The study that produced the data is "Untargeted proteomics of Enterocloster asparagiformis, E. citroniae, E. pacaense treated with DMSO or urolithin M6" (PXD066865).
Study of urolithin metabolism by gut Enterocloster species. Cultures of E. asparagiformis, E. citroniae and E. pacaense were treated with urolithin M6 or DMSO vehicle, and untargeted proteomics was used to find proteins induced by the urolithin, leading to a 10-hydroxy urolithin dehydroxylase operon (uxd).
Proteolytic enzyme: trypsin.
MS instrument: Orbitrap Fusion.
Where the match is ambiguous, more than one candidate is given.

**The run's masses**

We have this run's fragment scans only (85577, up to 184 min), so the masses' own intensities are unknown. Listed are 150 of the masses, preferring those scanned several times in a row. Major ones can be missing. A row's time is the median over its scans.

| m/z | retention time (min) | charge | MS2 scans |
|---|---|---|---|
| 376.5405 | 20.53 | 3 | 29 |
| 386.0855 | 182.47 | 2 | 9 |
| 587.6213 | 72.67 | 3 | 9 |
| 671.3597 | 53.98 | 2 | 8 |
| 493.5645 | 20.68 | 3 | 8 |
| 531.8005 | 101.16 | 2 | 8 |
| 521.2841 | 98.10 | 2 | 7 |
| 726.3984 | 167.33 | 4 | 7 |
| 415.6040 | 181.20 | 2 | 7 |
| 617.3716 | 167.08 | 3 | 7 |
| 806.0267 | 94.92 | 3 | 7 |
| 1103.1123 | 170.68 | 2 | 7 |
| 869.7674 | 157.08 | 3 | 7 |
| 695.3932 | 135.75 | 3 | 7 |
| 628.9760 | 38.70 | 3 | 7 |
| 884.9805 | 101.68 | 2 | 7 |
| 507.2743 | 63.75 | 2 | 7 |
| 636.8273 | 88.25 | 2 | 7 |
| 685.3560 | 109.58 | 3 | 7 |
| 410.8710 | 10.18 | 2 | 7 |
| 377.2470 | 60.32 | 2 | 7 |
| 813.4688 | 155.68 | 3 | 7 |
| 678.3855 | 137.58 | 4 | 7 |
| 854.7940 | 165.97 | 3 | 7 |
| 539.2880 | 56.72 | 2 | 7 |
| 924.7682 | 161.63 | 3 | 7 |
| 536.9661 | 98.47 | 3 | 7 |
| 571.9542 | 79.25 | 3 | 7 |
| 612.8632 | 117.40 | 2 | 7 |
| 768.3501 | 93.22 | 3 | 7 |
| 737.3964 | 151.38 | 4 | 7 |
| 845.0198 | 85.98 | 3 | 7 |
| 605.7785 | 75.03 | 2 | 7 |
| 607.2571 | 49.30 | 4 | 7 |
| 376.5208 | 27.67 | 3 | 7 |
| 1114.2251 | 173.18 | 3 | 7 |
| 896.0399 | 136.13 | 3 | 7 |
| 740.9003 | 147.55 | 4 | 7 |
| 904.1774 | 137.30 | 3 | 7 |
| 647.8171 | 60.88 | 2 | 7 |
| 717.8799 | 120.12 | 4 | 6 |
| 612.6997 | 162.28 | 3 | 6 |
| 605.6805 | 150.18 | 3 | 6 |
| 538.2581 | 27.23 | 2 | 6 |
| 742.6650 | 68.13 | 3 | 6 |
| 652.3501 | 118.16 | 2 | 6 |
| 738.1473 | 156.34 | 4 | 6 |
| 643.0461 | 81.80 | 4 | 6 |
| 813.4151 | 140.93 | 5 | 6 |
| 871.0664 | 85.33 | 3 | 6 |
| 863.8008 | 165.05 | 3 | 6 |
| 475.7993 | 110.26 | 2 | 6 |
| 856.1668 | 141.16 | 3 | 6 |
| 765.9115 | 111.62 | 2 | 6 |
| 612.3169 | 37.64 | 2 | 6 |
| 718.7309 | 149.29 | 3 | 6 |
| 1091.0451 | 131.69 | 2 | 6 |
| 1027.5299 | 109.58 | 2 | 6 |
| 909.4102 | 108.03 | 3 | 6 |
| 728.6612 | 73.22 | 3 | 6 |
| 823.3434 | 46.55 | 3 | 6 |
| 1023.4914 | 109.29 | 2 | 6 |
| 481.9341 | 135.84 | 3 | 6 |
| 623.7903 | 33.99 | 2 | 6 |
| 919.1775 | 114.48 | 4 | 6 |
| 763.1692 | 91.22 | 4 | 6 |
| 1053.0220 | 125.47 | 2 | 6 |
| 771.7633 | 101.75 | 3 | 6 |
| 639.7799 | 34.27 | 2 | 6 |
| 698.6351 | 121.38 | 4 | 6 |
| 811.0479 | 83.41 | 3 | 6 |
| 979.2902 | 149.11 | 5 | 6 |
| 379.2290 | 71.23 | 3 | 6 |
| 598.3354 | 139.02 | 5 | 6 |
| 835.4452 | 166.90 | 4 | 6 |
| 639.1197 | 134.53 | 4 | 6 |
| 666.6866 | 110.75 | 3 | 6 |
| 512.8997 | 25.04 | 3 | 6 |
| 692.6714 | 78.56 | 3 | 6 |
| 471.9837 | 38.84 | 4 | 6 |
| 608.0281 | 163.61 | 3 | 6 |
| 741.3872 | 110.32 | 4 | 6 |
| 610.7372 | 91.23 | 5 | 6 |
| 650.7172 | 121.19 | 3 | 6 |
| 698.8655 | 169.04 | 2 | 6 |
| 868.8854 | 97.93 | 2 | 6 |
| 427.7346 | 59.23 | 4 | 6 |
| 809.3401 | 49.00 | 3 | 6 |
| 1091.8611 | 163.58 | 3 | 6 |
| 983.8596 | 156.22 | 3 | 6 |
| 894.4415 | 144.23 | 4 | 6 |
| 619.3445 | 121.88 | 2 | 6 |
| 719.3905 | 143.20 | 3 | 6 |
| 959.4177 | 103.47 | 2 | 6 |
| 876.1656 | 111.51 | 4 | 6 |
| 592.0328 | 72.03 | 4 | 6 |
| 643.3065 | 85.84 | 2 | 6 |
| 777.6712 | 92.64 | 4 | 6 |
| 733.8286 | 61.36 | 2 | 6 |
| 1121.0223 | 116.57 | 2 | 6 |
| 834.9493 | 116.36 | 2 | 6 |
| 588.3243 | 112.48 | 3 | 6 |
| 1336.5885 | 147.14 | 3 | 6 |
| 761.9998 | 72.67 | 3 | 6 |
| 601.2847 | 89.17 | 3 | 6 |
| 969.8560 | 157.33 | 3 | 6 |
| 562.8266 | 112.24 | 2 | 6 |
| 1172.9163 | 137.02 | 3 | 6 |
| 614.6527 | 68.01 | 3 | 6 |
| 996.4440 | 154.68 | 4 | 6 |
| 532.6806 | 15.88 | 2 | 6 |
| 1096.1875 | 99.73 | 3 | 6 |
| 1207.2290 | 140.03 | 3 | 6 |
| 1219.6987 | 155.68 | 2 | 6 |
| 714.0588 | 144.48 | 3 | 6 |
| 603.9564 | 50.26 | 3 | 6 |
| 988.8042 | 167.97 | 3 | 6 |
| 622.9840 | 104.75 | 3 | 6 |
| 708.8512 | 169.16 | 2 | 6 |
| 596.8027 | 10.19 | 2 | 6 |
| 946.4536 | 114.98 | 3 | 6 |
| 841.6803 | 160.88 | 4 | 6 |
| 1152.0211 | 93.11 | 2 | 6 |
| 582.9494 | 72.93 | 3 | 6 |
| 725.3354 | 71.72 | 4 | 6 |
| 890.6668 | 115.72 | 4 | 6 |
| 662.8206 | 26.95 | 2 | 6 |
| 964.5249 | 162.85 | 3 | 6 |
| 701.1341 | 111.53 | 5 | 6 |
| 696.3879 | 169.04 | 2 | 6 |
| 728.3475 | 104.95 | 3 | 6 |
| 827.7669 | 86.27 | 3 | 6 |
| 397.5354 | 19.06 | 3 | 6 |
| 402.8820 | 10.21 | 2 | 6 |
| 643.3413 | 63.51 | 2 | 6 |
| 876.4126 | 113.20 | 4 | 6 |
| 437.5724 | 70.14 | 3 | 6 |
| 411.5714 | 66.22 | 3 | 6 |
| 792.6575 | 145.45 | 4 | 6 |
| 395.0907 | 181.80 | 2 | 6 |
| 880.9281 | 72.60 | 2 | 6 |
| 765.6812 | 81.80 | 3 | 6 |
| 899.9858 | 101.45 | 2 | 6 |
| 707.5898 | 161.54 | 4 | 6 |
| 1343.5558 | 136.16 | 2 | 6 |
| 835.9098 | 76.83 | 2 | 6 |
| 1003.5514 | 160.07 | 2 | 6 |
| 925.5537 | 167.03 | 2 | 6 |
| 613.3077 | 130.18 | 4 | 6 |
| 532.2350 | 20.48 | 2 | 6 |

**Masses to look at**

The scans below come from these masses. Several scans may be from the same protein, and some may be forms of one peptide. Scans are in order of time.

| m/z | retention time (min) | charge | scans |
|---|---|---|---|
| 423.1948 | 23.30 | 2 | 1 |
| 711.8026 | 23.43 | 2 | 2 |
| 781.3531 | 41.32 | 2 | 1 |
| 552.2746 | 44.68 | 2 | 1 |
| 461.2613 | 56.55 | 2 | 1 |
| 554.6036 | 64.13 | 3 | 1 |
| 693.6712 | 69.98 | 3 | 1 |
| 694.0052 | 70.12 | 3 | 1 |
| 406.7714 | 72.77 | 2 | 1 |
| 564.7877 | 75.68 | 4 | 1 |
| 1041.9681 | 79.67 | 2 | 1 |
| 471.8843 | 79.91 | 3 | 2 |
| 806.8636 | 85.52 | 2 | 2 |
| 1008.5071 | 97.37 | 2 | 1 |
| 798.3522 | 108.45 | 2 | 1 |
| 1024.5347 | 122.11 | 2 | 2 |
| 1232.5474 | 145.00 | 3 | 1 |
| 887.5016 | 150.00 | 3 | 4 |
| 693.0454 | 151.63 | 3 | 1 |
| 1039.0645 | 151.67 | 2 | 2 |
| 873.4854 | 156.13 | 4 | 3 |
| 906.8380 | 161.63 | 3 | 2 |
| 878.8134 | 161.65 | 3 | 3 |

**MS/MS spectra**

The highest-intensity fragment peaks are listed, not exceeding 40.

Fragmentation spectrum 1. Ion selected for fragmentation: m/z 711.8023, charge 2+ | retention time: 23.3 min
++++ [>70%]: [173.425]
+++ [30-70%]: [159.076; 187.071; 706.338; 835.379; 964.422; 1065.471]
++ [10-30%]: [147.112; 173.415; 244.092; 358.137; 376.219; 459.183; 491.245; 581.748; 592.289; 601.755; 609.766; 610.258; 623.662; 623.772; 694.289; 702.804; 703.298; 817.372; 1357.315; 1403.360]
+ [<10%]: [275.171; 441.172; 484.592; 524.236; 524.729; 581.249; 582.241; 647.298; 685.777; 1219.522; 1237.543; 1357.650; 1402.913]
Peak labels:
147.11	y_1 +K
275.17	y_2 +Q
376.22	y_3 +T
491.25	y_4 +D
592.29	y_5 +T
706.34	y_6 +N
835.38	y_7 +E
964.42	y_8 +E
1065.47	y_9 +T
187.07	b_2 +DA
244.09	b_3 +G
358.14	b_4 +N
459.18	b_5 +T
817.37	y_7-H2O
524.24	y_9-H2O 2+
524.73	y_9-NH3 2+
581.25	y_10-H2O 2+
581.75	y_10-NH3 2+
609.77	y_11-H2O 2+
610.26	y_11-NH3 2+
441.17	b_5-H2O
159.08	a_2
702.80	p-H2O 2+
703.30	p-NH3 2+
Call: DAGNTEENTDTQK
Confidence: 99%
Other candidates: none close

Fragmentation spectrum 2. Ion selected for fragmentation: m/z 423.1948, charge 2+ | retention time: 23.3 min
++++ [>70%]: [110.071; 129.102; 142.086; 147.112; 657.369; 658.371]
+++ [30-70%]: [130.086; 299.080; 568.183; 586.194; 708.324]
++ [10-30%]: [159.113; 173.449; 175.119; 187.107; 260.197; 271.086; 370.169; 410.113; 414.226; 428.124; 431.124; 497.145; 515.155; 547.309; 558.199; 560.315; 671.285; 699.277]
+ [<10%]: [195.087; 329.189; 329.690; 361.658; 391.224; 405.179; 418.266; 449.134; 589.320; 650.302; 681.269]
Peak labels:
147.11	y_1 +K
260.20	y_2 +L
418.27	y_4 +SA
547.31	y_5 +E
708.32	y_6 +C[+58.0055]
299.08	b_2 +HC[+58.0055]
428.12	b_3 +E
515.16	b_4 +S
586.19	b_5 +A
699.28	b_6 +L
129.10	y_1-H2O
130.09	y_1-NH3
410.11	b_3-H2O
497.15	b_4-H2O
568.18	b_5-H2O
681.27	b_6-H2O
271.09	a_2
558.20	a_5
671.29	a_6
449.13	internal-C[+58.0055]ESA
110.07	Imm-H
Call: HC[+58.0055]ESALK
Confidence: 90%
Other candidates: none close

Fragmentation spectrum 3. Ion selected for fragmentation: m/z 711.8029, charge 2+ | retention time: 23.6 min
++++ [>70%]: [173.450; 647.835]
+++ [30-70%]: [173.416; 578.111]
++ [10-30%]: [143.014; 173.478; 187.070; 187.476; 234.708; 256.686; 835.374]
Peak labels:
835.37	y_7
187.07	b_2 +DA
Call: DAGNTEENTDTQK
Confidence: 60%
Other candidates: none close

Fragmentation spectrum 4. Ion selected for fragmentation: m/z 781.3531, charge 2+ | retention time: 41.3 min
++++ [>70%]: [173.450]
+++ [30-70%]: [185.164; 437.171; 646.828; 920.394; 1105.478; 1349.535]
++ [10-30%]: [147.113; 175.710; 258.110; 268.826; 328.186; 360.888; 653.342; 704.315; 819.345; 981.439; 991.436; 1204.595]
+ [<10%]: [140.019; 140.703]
Peak labels:
147.11	y_1 +K
704.32	y_6
819.35	y_7 +D
920.39	y_8 +T
991.44	y_9 +A
1105.48	y_10 +N
1349.54	y_12 +DE
328.19	b_3 +LVD
185.16	a_2
Call: LVDENATDNQDAEK
Confidence: 99%
Other candidates: none close

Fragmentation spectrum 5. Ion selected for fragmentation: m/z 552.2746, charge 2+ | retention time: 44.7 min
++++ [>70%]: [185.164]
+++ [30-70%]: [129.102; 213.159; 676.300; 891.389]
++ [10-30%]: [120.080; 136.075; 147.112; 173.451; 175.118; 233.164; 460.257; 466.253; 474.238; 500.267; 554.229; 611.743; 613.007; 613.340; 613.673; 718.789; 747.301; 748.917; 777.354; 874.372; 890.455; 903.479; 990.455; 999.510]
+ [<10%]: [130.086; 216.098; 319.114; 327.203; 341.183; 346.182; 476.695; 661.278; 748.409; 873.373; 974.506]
Peak labels:
147.11	y_1 +K
676.30	y_6
777.35	y_7 +T
891.39	y_8 +N
990.46	y_9 +V
213.16	b_2 +IV
327.20	b_3 +N
129.10	y_1-H2O
130.09	y_1-NH3
873.37	y_8-H2O
874.37	y_8-NH3
185.16	a_2
216.10	internal-NT
Call: IVNTPAEC[+58.0055]AK
Confidence: 90%
Other candidates: none close

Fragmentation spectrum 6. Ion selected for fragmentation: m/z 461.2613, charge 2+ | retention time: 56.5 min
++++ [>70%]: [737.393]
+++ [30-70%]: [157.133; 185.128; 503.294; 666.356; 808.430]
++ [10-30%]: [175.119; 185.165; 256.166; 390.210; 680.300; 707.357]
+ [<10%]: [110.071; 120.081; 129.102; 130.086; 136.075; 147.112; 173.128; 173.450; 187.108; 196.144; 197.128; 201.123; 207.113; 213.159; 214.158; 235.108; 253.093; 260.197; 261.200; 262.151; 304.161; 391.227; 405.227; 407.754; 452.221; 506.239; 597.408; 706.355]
Peak labels:
175.12	y_1 +R
262.15	y_2 +S
390.21	y_3 +Q
503.29	y_4 +L
666.36	y_5 +Y
737.39	y_6 +A
808.43	y_7 +A
185.13	b_2 +IA
256.17	b_3 +A
157.13	a_2
207.11	internal-AY-CO
235.11	internal-AY
136.08	Imm-Y
Call: IAAYLQSR
Confidence: 99%
Other candidates: none close

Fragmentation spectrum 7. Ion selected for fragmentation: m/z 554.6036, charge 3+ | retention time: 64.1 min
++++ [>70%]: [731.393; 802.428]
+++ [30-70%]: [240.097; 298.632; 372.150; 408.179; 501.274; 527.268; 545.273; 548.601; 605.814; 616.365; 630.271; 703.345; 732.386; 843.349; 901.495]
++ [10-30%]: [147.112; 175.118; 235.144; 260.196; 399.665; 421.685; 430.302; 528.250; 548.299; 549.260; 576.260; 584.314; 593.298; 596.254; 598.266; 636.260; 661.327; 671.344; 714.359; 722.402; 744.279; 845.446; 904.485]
Peak labels:
147.11	y_1 +K
260.20	y_2 +I
430.30	y_4 +GL
616.37	y_6 +GE
731.39	y_7 +D
802.43	y_8 +A
901.50	y_9 +V
593.30	y_11 2+ +HM[Oxidation]
703.35	y_13 2+ +GY
714.36	y_7-NH3
671.34	y_13-CH4SO 2+
240.10	b_2-NH3
596.25	b_5-H2O
298.63	b_5-H2O 2+
744.28	b_6-NH3
372.15	b_6-H2O 2+
843.35	b_7-NH3
421.69	b_7-H2O 2+
636.26	b_12-H2O 2+
548.60	p-H2O 3+
Call: QQGYHM[Oxidation]VADGEGLIK
Confidence: 99%
Other candidates: none close

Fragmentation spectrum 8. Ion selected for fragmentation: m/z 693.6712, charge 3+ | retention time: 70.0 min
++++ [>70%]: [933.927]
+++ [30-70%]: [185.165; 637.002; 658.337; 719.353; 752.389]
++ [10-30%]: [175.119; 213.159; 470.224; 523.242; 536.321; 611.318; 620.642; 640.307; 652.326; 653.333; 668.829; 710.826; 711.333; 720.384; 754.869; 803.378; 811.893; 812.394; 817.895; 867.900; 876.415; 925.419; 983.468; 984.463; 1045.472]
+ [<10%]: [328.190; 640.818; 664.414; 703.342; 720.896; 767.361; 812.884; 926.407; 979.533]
Peak labels:
175.12	y_1 +R
536.32	y_4 +YVV
664.41	y_5 +K
979.53	y_8 +DAE
611.32	y_10 2+ +NQ
668.83	y_11 2+ +D
719.35	y_12 2+ +T
754.87	y_13 2+ +A
811.89	y_14 2+ +N
876.42	y_15 2+ +E
933.93	y_16 2+ +D
983.47	y_17 2+ +V
213.16	b_2 +LV
328.19	b_3 +D
803.38	y_14-NH3 2+
867.90	y_15-NH3 2+
925.42	y_16-NH3 2+
185.17	a_2
812.39	y_14 2+ iso1
Call: LVDENATDNQDAEKYVVR
Confidence: 99%
Other candidates: none close

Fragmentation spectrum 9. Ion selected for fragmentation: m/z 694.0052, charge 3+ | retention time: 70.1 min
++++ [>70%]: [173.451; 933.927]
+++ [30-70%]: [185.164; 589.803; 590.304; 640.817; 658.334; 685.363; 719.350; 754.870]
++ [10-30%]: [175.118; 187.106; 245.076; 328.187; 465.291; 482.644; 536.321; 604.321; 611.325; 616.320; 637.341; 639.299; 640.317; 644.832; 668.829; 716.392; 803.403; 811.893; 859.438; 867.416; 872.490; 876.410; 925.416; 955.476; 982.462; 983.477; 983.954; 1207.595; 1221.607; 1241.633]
Peak labels:
175.12	y_1 +R
536.32	y_4 +YVV
1221.61	y_10
611.33	y_10 2+
668.83	y_11 2+ +D
719.35	y_12 2+ +T
754.87	y_13 2+ +A
811.89	y_14 2+ +N
876.41	y_15 2+ +E
933.93	y_16 2+ +D
983.48	y_17 2+ +V
328.19	b_3 +LVD
867.42	y_15-H2O 2+
925.42	y_16-NH3 2+
185.16	a_2
245.08	internal-DE
Call: LVDENATDNQDAEKYVVR picked at isotope +1
Confidence: 99%
Other candidates: none close

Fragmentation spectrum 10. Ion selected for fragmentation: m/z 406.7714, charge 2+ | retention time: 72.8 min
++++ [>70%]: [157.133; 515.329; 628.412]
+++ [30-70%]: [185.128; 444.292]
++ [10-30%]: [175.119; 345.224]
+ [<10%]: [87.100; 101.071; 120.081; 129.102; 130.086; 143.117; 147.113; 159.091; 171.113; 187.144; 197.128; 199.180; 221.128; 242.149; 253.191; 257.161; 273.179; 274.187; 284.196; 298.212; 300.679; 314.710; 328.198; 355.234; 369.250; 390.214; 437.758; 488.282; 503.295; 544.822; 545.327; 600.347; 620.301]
Peak labels:
175.12	y_1 +R
274.19	y_2 +V
345.22	y_3 +A
444.29	y_4 +V
515.33	y_5 +A
628.41	y_6 +I
314.71	y_6 2+
185.13	b_2 +AI
298.21	b_3 +I
369.25	b_4 +A
257.16	y_2-NH3
328.20	y_3-NH3
157.13	a_2
143.12	internal-AV-CO
171.11	internal-AV
242.15	internal-AVA
284.20	internal-IAV
355.23	internal-IAVA
Call: AIIAVAVR
Confidence: 99%
Other candidates: none close
Probably mixed in: TFKGDAPLGWK [z=3] - y_1 147.11, y_3 390.21, y_4 503.30, y_5 600.35, b_6 620.30

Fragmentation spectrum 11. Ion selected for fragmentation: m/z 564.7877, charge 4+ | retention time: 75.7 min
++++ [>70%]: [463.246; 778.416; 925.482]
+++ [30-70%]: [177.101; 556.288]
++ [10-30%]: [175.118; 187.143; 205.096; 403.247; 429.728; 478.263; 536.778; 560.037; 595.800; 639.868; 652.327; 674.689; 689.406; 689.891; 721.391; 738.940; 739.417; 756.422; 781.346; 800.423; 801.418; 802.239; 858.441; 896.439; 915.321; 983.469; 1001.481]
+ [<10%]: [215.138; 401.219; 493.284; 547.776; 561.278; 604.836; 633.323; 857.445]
Peak labels: none made
Call: no reliable match
Seems to contain ions of: GFFGSRPFSK [z=2] - b_2 205.10, y_4 478.26, y_7 778.42, b_8 896.44, y_8 925.48, b_9 983.47

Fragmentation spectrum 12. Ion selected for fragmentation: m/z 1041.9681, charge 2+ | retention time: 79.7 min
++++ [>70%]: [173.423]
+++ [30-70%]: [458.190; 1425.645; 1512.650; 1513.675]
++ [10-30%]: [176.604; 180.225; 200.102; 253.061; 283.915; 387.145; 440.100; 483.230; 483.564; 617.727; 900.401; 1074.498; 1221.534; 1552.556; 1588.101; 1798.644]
Peak labels:
1074.50	y_9
1221.53	y_10 +M[Oxidation]
1512.65	y_13 +SGF
200.10	b_2 +AQ
458.19	b_4 +EE
387.15	internal-QEE
Call: AQEEISGFM[Oxidation]QDNQEEALK
Confidence: 90%
Other candidates: none close

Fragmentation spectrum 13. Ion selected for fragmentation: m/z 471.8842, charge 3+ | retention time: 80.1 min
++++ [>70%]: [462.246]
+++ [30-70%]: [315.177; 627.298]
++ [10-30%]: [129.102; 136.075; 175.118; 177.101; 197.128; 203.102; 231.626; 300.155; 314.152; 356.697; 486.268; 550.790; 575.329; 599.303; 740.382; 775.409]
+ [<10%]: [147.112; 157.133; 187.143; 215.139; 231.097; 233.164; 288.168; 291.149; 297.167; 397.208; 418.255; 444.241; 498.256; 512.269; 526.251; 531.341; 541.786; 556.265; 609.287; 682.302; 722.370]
Peak labels: none made
Call: unknown

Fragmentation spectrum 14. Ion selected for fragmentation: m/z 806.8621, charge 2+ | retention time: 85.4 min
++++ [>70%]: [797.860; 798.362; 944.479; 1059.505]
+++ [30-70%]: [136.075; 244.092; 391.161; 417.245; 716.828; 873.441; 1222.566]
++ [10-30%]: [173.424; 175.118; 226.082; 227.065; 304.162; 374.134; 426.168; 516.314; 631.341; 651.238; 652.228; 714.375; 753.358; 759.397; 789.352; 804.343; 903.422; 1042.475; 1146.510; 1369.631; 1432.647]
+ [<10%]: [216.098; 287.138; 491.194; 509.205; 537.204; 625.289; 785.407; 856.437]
Peak labels:
175.12	y_1 +R
304.16	y_2 +E
417.25	y_3 +I
516.31	y_4 +V
631.34	y_5 +D
759.40	y_6 +Q
873.44	y_7 +N
944.48	y_8 +A
1059.51	y_9 +D
1222.57	y_10 +Y
1369.63	y_11 +F
244.09	b_2 +QD
391.16	b_3 +F
1042.48	y_9-NH3
226.08	b_2-H2O
227.07	b_2-NH3
374.13	b_3-NH3
651.24	b_5-H2O
652.23	b_5-NH3
216.10	a_2
797.86	p-H2O 2+
426.17	internal-DFY
136.08	Imm-Y
798.36	p-H2O 2+ iso1
Call: QDFYDANQDVIER
Confidence: 99%
Other candidates: none close

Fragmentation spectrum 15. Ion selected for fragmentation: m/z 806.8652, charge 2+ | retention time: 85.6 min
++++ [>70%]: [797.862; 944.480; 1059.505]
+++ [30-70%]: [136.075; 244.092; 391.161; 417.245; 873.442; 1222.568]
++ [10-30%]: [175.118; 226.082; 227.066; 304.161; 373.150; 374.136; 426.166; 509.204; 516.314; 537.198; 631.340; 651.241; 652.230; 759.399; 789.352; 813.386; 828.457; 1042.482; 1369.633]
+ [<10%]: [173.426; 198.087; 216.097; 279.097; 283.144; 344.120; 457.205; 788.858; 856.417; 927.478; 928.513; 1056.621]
Same precursor as scan 14 and at about the same time. The peaks in common include scan 14's y_4, y_5, y_6, y_7, y_8, y_9, y_10 and y_11.
Peak labels:
175.12	y_1 +R
304.16	y_2 +E
417.25	y_3 +I
516.31	y_4 +V
631.34	y_5 +D
759.40	y_6 +Q
873.44	y_7 +N
944.48	y_8 +A
1059.51	y_9 +D
1222.57	y_10 +Y
1369.63	y_11 +F
244.09	b_2 +QD
391.16	b_3 +F
856.42	y_7-NH3
1042.48	y_9-NH3
226.08	b_2-H2O
227.07	b_2-NH3
373.15	b_3-H2O
374.14	b_3-NH3
537.20	b_4-NH3
651.24	b_5-H2O
652.23	b_5-NH3
216.10	a_2
797.86	p-H2O 2+
279.10	internal-YD
426.17	internal-DFY
457.21	internal-NQDV
136.08	Imm-Y
Call: QDFYDANQDVIER
Confidence: 99%
Other candidates: none close

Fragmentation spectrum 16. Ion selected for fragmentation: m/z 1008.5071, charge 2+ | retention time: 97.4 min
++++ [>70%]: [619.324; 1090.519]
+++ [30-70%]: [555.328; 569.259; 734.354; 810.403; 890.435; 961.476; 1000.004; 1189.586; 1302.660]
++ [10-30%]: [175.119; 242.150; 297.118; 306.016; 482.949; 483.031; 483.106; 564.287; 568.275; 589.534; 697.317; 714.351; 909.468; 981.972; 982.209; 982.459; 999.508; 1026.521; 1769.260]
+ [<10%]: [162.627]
Peak labels:
175.12	y_1 +R
619.32	y_5
734.35	y_6 +D
890.44	y_8 +GV
961.48	y_9 +A
1090.52	y_10 +E
1189.59	y_11 +V
1302.66	y_12 +L
242.15	b_2 +QL
555.33	y_5-CH4SO
1026.52	y_10-CH4SO
568.28	b_5-H2O
569.26	b_5-NH3
697.32	b_6-NH3
810.40	b_7-NH3
909.47	b_8-NH3
999.51	p-H2O 2+
1000.00	p-H2O 2+ iso1
Call: QLTNEQLVEAGVDPSM[Oxidation]IR
Confidence: 99%
Other candidates: none close

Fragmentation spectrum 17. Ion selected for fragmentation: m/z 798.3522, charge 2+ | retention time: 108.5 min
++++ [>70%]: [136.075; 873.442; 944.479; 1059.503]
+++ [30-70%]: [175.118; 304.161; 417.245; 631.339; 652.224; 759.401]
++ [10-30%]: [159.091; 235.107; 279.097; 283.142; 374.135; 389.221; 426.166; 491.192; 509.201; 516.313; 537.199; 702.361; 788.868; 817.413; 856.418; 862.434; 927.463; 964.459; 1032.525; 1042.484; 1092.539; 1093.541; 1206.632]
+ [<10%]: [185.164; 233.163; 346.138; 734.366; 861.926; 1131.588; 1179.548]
Compared with scan 14, this peptide measures about 17.02 Da lighter. Recurring here: that scan's y_2, y_3, y_4, y_5, y_6, y_7, y_8 and y_9. Moved by the same mass: scan 14's b_3 to 374.14.
Peak labels:
175.12	y_1 +R
304.16	y_2 +E
417.25	y_3 +I
516.31	y_4 +V
631.34	y_5 +D
759.40	y_6 +Q
873.44	y_7 +N
944.48	y_8 +A
1059.50	y_9 +D
374.14	b_3 +[Gln->pyro-Glu]-QDF
537.20	b_4 +Y
652.22	b_5 +D
856.42	y_7-NH3
1042.48	y_9-NH3
346.14	a_3
509.20	a_4
279.10	internal-YD
426.17	internal-DFY
136.08	Imm-Y
Call: [Gln->pyro-Glu]-QDFYDANQDVIER
Confidence: 99%
Other candidates: none close

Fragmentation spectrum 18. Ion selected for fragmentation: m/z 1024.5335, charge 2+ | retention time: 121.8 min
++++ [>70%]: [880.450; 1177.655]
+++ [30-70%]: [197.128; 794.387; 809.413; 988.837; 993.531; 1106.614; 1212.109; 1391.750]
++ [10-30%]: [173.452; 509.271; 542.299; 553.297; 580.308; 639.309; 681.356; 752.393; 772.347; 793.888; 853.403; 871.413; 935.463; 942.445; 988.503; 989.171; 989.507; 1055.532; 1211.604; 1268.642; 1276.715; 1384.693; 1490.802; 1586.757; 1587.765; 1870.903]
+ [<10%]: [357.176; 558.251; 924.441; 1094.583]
Peak labels:
509.27	y_4
580.31	y_5 +A
681.36	y_6 +T
752.39	y_7 +A
809.41	y_8 +G
880.45	y_9 +A
993.53	y_10 +I
1106.61	y_11 +L
1177.66	y_12 +A
1276.72	y_13 +V
1391.75	y_14 +D
1490.80	y_15 +V
357.18	b_4
558.25	b_7 +GGS
772.35	b_9 +VD
871.41	b_10 +V
942.45	b_11 +A
1055.53	b_12 +L
639.31	b_8-H2O
853.40	b_10-H2O
924.44	b_11-H2O
Call: AGLDGGSVDVALIAGATAYQAK
Confidence: 99%
Other candidates: none close

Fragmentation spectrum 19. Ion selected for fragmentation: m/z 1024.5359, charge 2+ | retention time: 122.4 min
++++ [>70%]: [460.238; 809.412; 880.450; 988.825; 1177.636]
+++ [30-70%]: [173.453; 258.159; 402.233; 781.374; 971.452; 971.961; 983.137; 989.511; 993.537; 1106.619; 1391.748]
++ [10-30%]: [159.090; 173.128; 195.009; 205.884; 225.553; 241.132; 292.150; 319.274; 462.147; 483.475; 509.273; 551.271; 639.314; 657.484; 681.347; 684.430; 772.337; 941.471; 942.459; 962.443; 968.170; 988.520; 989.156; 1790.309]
Same precursor as scan 18. Recurring here: scan 18's y_4, y_6, y_8, y_9, y_10, y_11, y_12 and y_14.
Peak labels:
509.27	y_4
681.35	y_6 +TA
809.41	y_8 +GA
880.45	y_9 +A
993.54	y_10 +I
1106.62	y_11 +L
1177.64	y_12 +A
1391.75	y_14 +DV
772.34	b_9
942.46	b_11 +VA
639.31	b_8-H2O
Call: AGLDGGSVDVALIAGATAYQAK
Confidence: 90%
Other candidates: none close

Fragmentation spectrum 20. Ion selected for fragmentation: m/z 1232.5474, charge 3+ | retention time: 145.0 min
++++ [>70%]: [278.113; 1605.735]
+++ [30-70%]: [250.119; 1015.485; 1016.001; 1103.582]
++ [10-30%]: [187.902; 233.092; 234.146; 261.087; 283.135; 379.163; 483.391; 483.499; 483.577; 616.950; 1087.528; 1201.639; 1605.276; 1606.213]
Peak labels: none made
Call: no confident match

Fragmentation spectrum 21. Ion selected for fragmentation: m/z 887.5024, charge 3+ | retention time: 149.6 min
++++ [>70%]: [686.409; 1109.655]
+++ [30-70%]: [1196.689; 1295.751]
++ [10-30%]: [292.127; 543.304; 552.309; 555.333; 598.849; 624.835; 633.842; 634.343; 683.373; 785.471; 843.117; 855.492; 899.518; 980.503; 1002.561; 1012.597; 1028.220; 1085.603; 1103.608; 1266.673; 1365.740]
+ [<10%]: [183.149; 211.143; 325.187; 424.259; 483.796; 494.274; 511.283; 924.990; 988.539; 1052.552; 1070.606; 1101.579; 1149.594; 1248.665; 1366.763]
Peak labels:
686.41	y_6
785.47	y_7 +V
899.52	y_8 +N
1012.60	y_9 +L
1109.66	y_10 +P
555.33	y_10 2+
1196.69	y_11 +S
598.85	y_11 2+
1295.75	y_12 +V
855.49	b_9
1002.56	b_10 +F
1103.61	b_11 +T
552.31	b_11 2+
1266.67	b_12 +Y
633.84	b_12 2+
1365.74	b_13 +V
683.37	b_13 2+
1085.60	b_11-H2O
543.30	b_11-H2O 2+
1248.67	b_12-H2O
624.84	b_12-H2O 2+
183.15	internal-PL-CO
211.14	internal-PL
325.19	internal-PLN
634.34	b_12 2+ iso1
Call: AASGIDKLVFTYVVSPLNVPSIIEK
Confidence: 90%
Other candidates: none close

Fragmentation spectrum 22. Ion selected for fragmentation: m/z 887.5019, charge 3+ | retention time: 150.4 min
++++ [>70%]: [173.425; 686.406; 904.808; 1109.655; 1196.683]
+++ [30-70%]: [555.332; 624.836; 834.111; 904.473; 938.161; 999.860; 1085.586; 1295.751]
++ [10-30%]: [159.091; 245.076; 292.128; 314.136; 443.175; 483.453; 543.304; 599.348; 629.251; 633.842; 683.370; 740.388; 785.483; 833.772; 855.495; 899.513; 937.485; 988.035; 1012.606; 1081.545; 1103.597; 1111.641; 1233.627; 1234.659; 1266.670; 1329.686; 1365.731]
Same precursor as scan 21. Recurring here: scan 21's y_6, y_7, y_8, y_9, y_10, y_10 2+, y_11 and y_12.
Peak labels:
686.41	y_6
785.48	y_7 +V
899.51	y_8 +N
1012.61	y_9 +L
1109.66	y_10 +P
555.33	y_10 2+
1196.68	y_11 +S
1295.75	y_12 +V
855.50	b_9
1103.60	b_11 +FT
1266.67	b_12 +Y
633.84	b_12 2+
1365.73	b_13 +V
683.37	b_13 2+
988.04	b_19 2+
1085.59	b_11-H2O
543.30	b_11-H2O 2+
624.84	b_12-H2O 2+
Call: AASGIDKLVFTYVVSPLNVPSIIEK
Confidence: 90%
Other candidates: none close

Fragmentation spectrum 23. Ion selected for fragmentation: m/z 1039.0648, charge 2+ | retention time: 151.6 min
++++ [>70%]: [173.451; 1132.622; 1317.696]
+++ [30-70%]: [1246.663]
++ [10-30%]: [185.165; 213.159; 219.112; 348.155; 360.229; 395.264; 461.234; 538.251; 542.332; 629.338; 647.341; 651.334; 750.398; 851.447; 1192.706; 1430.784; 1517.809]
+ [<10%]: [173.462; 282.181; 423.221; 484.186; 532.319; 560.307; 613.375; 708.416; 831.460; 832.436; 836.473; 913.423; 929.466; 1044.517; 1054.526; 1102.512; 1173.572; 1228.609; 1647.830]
Peak labels:
423.22	y_3 +FEK
538.25	y_4 +D
651.33	y_5 +L
750.40	y_6 +V
851.45	y_7 +T
1132.62	y_10 +PAL
1246.66	y_11 +N
1317.70	y_12 +A
1430.78	y_13 +I
1517.81	y_14 +S
213.16	b_2 +VL
360.23	b_3 +F
560.31	b_5 +AE
647.34	b_6 +S
831.46	b_8 +IA
185.17	a_2
219.11	internal-FA
282.18	internal-PAL
348.16	internal-FAE
Call: VLFAESIANPALTVLDFEK
Confidence: 99%
Other candidates: none close

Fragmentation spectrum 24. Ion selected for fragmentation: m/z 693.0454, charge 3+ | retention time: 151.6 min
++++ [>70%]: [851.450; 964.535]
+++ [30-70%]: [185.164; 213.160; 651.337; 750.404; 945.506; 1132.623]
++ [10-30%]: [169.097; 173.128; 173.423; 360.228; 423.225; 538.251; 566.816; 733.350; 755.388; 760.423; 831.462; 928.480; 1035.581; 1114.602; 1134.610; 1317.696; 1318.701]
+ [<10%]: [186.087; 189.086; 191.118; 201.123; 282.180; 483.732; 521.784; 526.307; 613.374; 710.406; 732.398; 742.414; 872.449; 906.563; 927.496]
The same neutral mass as scan 23, at another charge and at about the same time. The peaks in common include that scan's b_8, y_3, y_4, y_5, y_6, y_7, y_10 and y_12.
Peak labels:
423.23	y_3 +FEK
538.25	y_4 +D
651.34	y_5 +L
750.40	y_6 +V
851.45	y_7 +T
964.54	y_8 +L
1035.58	y_9 +A
1132.62	y_10 +P
566.82	y_10 2+
1317.70	y_12 +AN
213.16	b_2 +VL
360.23	b_3 +F
760.42	b_7
831.46	b_8 +A
945.51	b_9 +N
732.40	y_6-H2O
742.41	b_7-H2O
927.50	b_9-H2O
928.48	b_9-NH3
185.16	a_2
169.10	internal-PA
173.13	internal-SI-CO
186.09	internal-AN
201.12	internal-SI
282.18	internal-PAL
1318.70	y_12 iso1
Call: VLFAESIANPALTVLDFEK
Confidence: 99%
Other candidates: none close

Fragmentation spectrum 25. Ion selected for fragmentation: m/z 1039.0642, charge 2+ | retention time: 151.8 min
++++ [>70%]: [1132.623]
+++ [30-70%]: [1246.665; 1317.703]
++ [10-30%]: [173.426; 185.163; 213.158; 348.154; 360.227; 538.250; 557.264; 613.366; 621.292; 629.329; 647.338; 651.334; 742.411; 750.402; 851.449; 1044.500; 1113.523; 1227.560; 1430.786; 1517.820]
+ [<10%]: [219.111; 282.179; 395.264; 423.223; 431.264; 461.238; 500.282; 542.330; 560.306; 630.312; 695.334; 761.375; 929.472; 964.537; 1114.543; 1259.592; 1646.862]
Same neutral mass as scan 24, in a different charge state and at about the same time. The peaks in common include that scan's y_3, y_4, y_5, y_6, y_7, y_8, y_10 and y_12.
Peak labels:
423.22	y_3 +FEK
538.25	y_4 +D
651.33	y_5 +L
750.40	y_6 +V
851.45	y_7 +T
964.54	y_8 +L
1132.62	y_10 +PA
1246.67	y_11 +N
1317.70	y_12 +A
1430.79	y_13 +I
1517.82	y_14 +S
1646.86	y_15 +E
213.16	b_2 +VL
360.23	b_3 +F
431.26	b_4 +A
560.31	b_5 +E
647.34	b_6 +S
629.33	b_6-H2O
742.41	b_7-H2O
185.16	a_2
219.11	internal-FA
282.18	internal-PAL
348.15	internal-FAE
461.24	internal-LFAE
Call: VLFAESIANPALTVLDFEK
Confidence: 99%
Other candidates: none close

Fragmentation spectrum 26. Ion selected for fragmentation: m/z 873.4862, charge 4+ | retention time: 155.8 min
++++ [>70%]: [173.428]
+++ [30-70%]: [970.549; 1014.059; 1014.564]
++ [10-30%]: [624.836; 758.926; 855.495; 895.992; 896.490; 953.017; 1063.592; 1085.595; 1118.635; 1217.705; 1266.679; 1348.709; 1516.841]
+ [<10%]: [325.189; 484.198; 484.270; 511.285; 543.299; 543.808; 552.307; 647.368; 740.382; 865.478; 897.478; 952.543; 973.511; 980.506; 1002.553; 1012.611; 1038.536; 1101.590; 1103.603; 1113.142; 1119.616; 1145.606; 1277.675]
Relative to scan 21, this peptide measures about 830.43 Da heavier. Recurring here: that scan's b_9, b_10, b_11, b_11 2+ and b_12. Shifted by that mass, divided by the ion's charge: that scan's y_6 to 1516.84 (y_13 here), y_10 2+ to 970.55 (y_17 2+ here), y_11 2+ to 1014.06 (y_18 2+ here).
Peak labels:
1516.84	y_13
758.93	y_13 2+
865.48	y_15 2+ +NV
970.55	y_17 2+ +PL
647.37	y_17 3+
1014.06	y_18 2+ +S
1063.59	y_19 2+ +V
1113.14	y_20 2+ +V
855.50	b_9
1002.55	b_10 +F
1103.60	b_11 +T
552.31	b_11 2+
1266.68	b_12 +Y
1085.60	b_11-H2O
543.30	b_11-H2O 2+
624.84	b_12-H2O 2+
1348.71	b_13-NH3
325.19	internal-PLN
1014.56	y_18 2+ iso1
Call: AASGIDKLVFTYVVSPLNVPSIIEKNQEIFAK
Confidence: 90%
Other candidates: none close

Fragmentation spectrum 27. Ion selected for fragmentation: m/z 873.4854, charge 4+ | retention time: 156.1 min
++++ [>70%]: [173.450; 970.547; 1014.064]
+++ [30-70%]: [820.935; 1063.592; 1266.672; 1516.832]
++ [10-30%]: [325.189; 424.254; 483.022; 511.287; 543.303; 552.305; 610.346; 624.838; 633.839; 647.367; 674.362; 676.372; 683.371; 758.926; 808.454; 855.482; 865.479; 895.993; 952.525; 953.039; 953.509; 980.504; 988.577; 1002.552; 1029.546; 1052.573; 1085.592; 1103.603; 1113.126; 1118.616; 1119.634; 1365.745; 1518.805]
Same precursor as scan 26 and at about the same time. The peaks in common include that scan's y_13, y_13 2+, y_15 2+, y_17 2+, y_17 3+, y_18 2+, y_19 2+ and y_20 2+.
Peak labels:
610.35	y_10 2+
1516.83	y_13 +PSI
758.93	y_13 2+
808.45	y_14 2+ +V
865.48	y_15 2+ +N
970.55	y_17 2+ +PL
647.37	y_17 3+
1014.06	y_18 2+ +S
676.37	y_18 3+
1063.59	y_19 2+ +V
1113.13	y_20 2+ +V
855.48	b_9
1002.55	b_10 +F
1103.60	b_11 +T
552.31	b_11 2+
1266.67	b_12 +Y
633.84	b_12 2+
1365.75	b_13 +V
683.37	b_13 2+
1085.59	b_11-H2O
543.30	b_11-H2O 2+
624.84	b_12-H2O 2+
674.36	b_13-H2O 2+
325.19	internal-PLN
424.25	internal-PLNV
Call: AASGIDKLVFTYVVSPLNVPSIIEKNQEIFAK
Confidence: 90%
Other candidates: none close

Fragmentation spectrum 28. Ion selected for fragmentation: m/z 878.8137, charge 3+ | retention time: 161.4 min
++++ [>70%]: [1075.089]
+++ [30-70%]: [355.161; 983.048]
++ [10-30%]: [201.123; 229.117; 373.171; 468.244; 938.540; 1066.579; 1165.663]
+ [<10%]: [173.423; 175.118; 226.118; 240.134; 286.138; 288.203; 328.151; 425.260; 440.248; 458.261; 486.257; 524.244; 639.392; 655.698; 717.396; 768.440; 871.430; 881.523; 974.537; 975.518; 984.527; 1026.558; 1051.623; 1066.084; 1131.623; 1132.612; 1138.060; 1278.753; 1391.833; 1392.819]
Peak labels:
175.12	y_1 +R
288.20	y_2 +L
425.26	y_3 +H
639.39	y_5 +TL
768.44	y_6 +E
881.52	y_7 +L
938.54	y_8 +G
1051.62	y_9 +L
1165.66	y_10 +N
1278.75	y_11 +L
1391.83	y_12 +L
983.05	y_17 2+
1026.56	y_18 2+ +S
1075.09	y_19 2+ +P
1131.62	y_20 2+ +I
229.12	b_2 +DL
286.14	b_3 +G
373.17	b_4 +S
486.26	b_5 +I
974.54	y_17-NH3 2+
1066.08	y_19-H2O 2+
1066.58	y_19-NH3 2+
355.16	b_4-H2O
468.24	b_5-H2O
201.12	a_2
458.26	a_5
226.12	internal-PQ
524.24	internal-PSPQN
Call: DLGSIPSPQNSFLLNLGLETLHLR
Confidence: 99%
Other candidates: none close

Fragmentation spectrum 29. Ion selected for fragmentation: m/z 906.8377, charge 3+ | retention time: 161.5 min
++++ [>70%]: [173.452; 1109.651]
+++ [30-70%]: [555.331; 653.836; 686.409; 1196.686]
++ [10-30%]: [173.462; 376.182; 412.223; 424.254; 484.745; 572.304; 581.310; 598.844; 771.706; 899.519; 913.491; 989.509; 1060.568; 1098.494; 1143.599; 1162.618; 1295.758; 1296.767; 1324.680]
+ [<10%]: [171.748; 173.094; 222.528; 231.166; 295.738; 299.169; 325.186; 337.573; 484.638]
Peak labels:
686.41	y_6
899.52	y_8 +NV
1109.65	y_10 +PL
555.33	y_10 2+
1196.69	y_11 +S
598.84	y_11 2+
1295.76	y_12 +V
913.49	b_9
1060.57	b_10 +F
581.31	b_11 2+ +T
1324.68	b_12 +Y
1143.60	b_11-H2O
572.30	b_11-H2O 2+
653.84	b_12-H2O 2+
325.19	internal-PLN
424.25	internal-PLNV
1296.77	y_12 iso1
Call: AASGIDK[Carboxymethyl]LVFTYVVSPLNVPSIIEK
Confidence: 35%
Other candidates: none close

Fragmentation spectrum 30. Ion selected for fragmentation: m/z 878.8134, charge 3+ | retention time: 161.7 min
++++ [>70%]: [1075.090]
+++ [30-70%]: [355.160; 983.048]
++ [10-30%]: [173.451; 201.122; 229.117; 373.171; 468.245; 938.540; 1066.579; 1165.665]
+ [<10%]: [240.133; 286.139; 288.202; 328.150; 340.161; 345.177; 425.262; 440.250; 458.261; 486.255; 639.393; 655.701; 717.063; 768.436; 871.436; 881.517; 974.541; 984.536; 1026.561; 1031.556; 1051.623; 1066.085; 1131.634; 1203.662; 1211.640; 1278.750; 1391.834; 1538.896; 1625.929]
The same precursor as scan 28 and at about the same time. Shared peaks include that scan's y_9, y_10, y_11, y_12, y_17 2+, y_18 2+, y_19 2+ and y_20 2+.
Peak labels:
288.20	y_2 +LR
425.26	y_3 +H
639.39	y_5 +TL
768.44	y_6 +E
881.52	y_7 +L
938.54	y_8 +G
1051.62	y_9 +L
1165.67	y_10 +N
1278.75	y_11 +L
1391.83	y_12 +L
1538.90	y_13 +F
1625.93	y_14 +S
983.05	y_17 2+ +PQN
1026.56	y_18 2+ +S
1075.09	y_19 2+ +P
1131.63	y_20 2+ +I
1203.66	y_22 2+ +GS
229.12	b_2 +DL
286.14	b_3 +G
373.17	b_4 +S
486.26	b_5 +I
974.54	y_17-NH3 2+
1066.09	y_19-H2O 2+
1066.58	y_19-NH3 2+
355.16	b_4-H2O
468.25	b_5-H2O
201.12	a_2
345.18	a_4
458.26	a_5
340.16	internal-PQN
Call: DLGSIPSPQNSFLLNLGLETLHLR
Confidence: 99%
Other candidates: none close

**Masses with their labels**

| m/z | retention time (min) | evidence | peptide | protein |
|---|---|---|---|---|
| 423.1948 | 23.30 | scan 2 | HC[+58.0055]ESALK | O-acetylhomoserine aminocarboxypropyltransferase/cysteine synthase (C0D918) |
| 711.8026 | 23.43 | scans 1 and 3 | DAGNTEENTDTQK | Sulfonate transport system substrate-binding protein (A0A3E2V6S3) |
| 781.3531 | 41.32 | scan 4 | LVDENATDNQDAEK | Glycoside hydrolase family 13 protein (A0ABV1D3P2) |
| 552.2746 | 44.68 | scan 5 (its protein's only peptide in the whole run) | IVNTPAEC[+58.0055]AK | Nitroreductase family protein (C0DBN0) (rests on one peptide) |
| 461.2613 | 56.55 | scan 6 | IAAYLQSR | O-acetylhomoserine aminocarboxypropyltransferase/cysteine synthase (C0D918) |
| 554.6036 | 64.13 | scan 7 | QQGYHM[Oxidation]VADGEGLIK | Sulfonate transport system substrate-binding protein (A0A3E2V6S3) |
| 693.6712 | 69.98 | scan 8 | LVDENATDNQDAEKYVVR | Glycoside hydrolase family 13 protein (A0ABV1D3P2) |
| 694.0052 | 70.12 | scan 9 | LVDENATDNQDAEKYVVR picked at isotope +1 | Glycoside hydrolase family 13 protein (A0ABV1D3P2) |
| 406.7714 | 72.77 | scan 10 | AIIAVAVR | Sulfonate transport system substrate-binding protein (A0A3E2V6S3) |
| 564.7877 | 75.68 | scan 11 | unlabelled | - |
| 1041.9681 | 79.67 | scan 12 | AQEEISGFM[Oxidation]QDNQEEALK | Sulfonate transport system substrate-binding protein (A0A3E2V6S3) |
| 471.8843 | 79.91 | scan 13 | unlabelled | - |
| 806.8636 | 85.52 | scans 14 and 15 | QDFYDANQDVIER | Sulfonate transport system substrate-binding protein (A0A3E2V6S3) |
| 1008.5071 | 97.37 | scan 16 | QLTNEQLVEAGVDPSM[Oxidation]IR | O-acetylhomoserine aminocarboxypropyltransferase/cysteine synthase (C0D918) |
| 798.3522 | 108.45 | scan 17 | [Gln->pyro-Glu]-QDFYDANQDVIER | Sulfonate transport system substrate-binding protein (A0A3E2V6S3) |
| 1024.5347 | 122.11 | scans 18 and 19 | AGLDGGSVDVALIAGATAYQAK | Sulfonate transport system substrate-binding protein (A0A3E2V6S3) |
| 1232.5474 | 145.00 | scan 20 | unlabelled | - |
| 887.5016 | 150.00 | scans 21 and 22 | AASGIDKLVFTYVVSPLNVPSIIEK | Sulfonate transport system substrate-binding protein (A0A3E2V6S3) |
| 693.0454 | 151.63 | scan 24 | VLFAESIANPALTVLDFEK | O-acetylhomoserine aminocarboxypropyltransferase/cysteine synthase (C0D918) |
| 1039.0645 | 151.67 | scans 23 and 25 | VLFAESIANPALTVLDFEK | O-acetylhomoserine aminocarboxypropyltransferase/cysteine synthase (C0D918) |
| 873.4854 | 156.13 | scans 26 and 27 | AASGIDKLVFTYVVSPLNVPSIIEKNQEIFAK | Sulfonate transport system substrate-binding protein (A0A3E2V6S3) |
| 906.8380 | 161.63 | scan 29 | AASGIDK[Carboxymethyl]LVFTYVVSPLNVPSIIEK (only a guess) | Sulfonate transport system substrate-binding protein (A0A3E2V6S3), if the peptide is right |
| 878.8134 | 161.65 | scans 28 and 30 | DLGSIPSPQNSFLLNLGLETLHLR | O-acetylhomoserine aminocarboxypropyltransferase/cysteine synthase (C0D918) |

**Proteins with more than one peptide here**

- Scans 1, 7, 10, 12, 14, 15, 17, 18, 19, 21, 22, 26 and 27: 8 peptides of Sulfonate transport system substrate-binding protein (ABID13_005343, A0A3E2V6S3, Enterocloster citroniae). These scans cover residues 56-100, 221-278 and 282-299 of its 358 residues. Scans 3 and 29 may belong here too.
- Scans 2, 6, 16, 23, 24, 25, 28 and 30: 5 peptides of O-acetylhomoserine aminocarboxypropyltransferase/cysteine synthase (CLOSTASPAR_05767, C0D918, [Clostridium] asparagiforme). These scans cover residues 150-168, 271-294, 298-312 and 388-405 of its 426 residues.
- Scans 4, 8 and 9: 2 peptides of Glycoside hydrolase family 13 protein (WMQ36_08375, A0ABV1D3P2, Enterocloster hominis). These scans cover residues 235-252 of its 706 residues.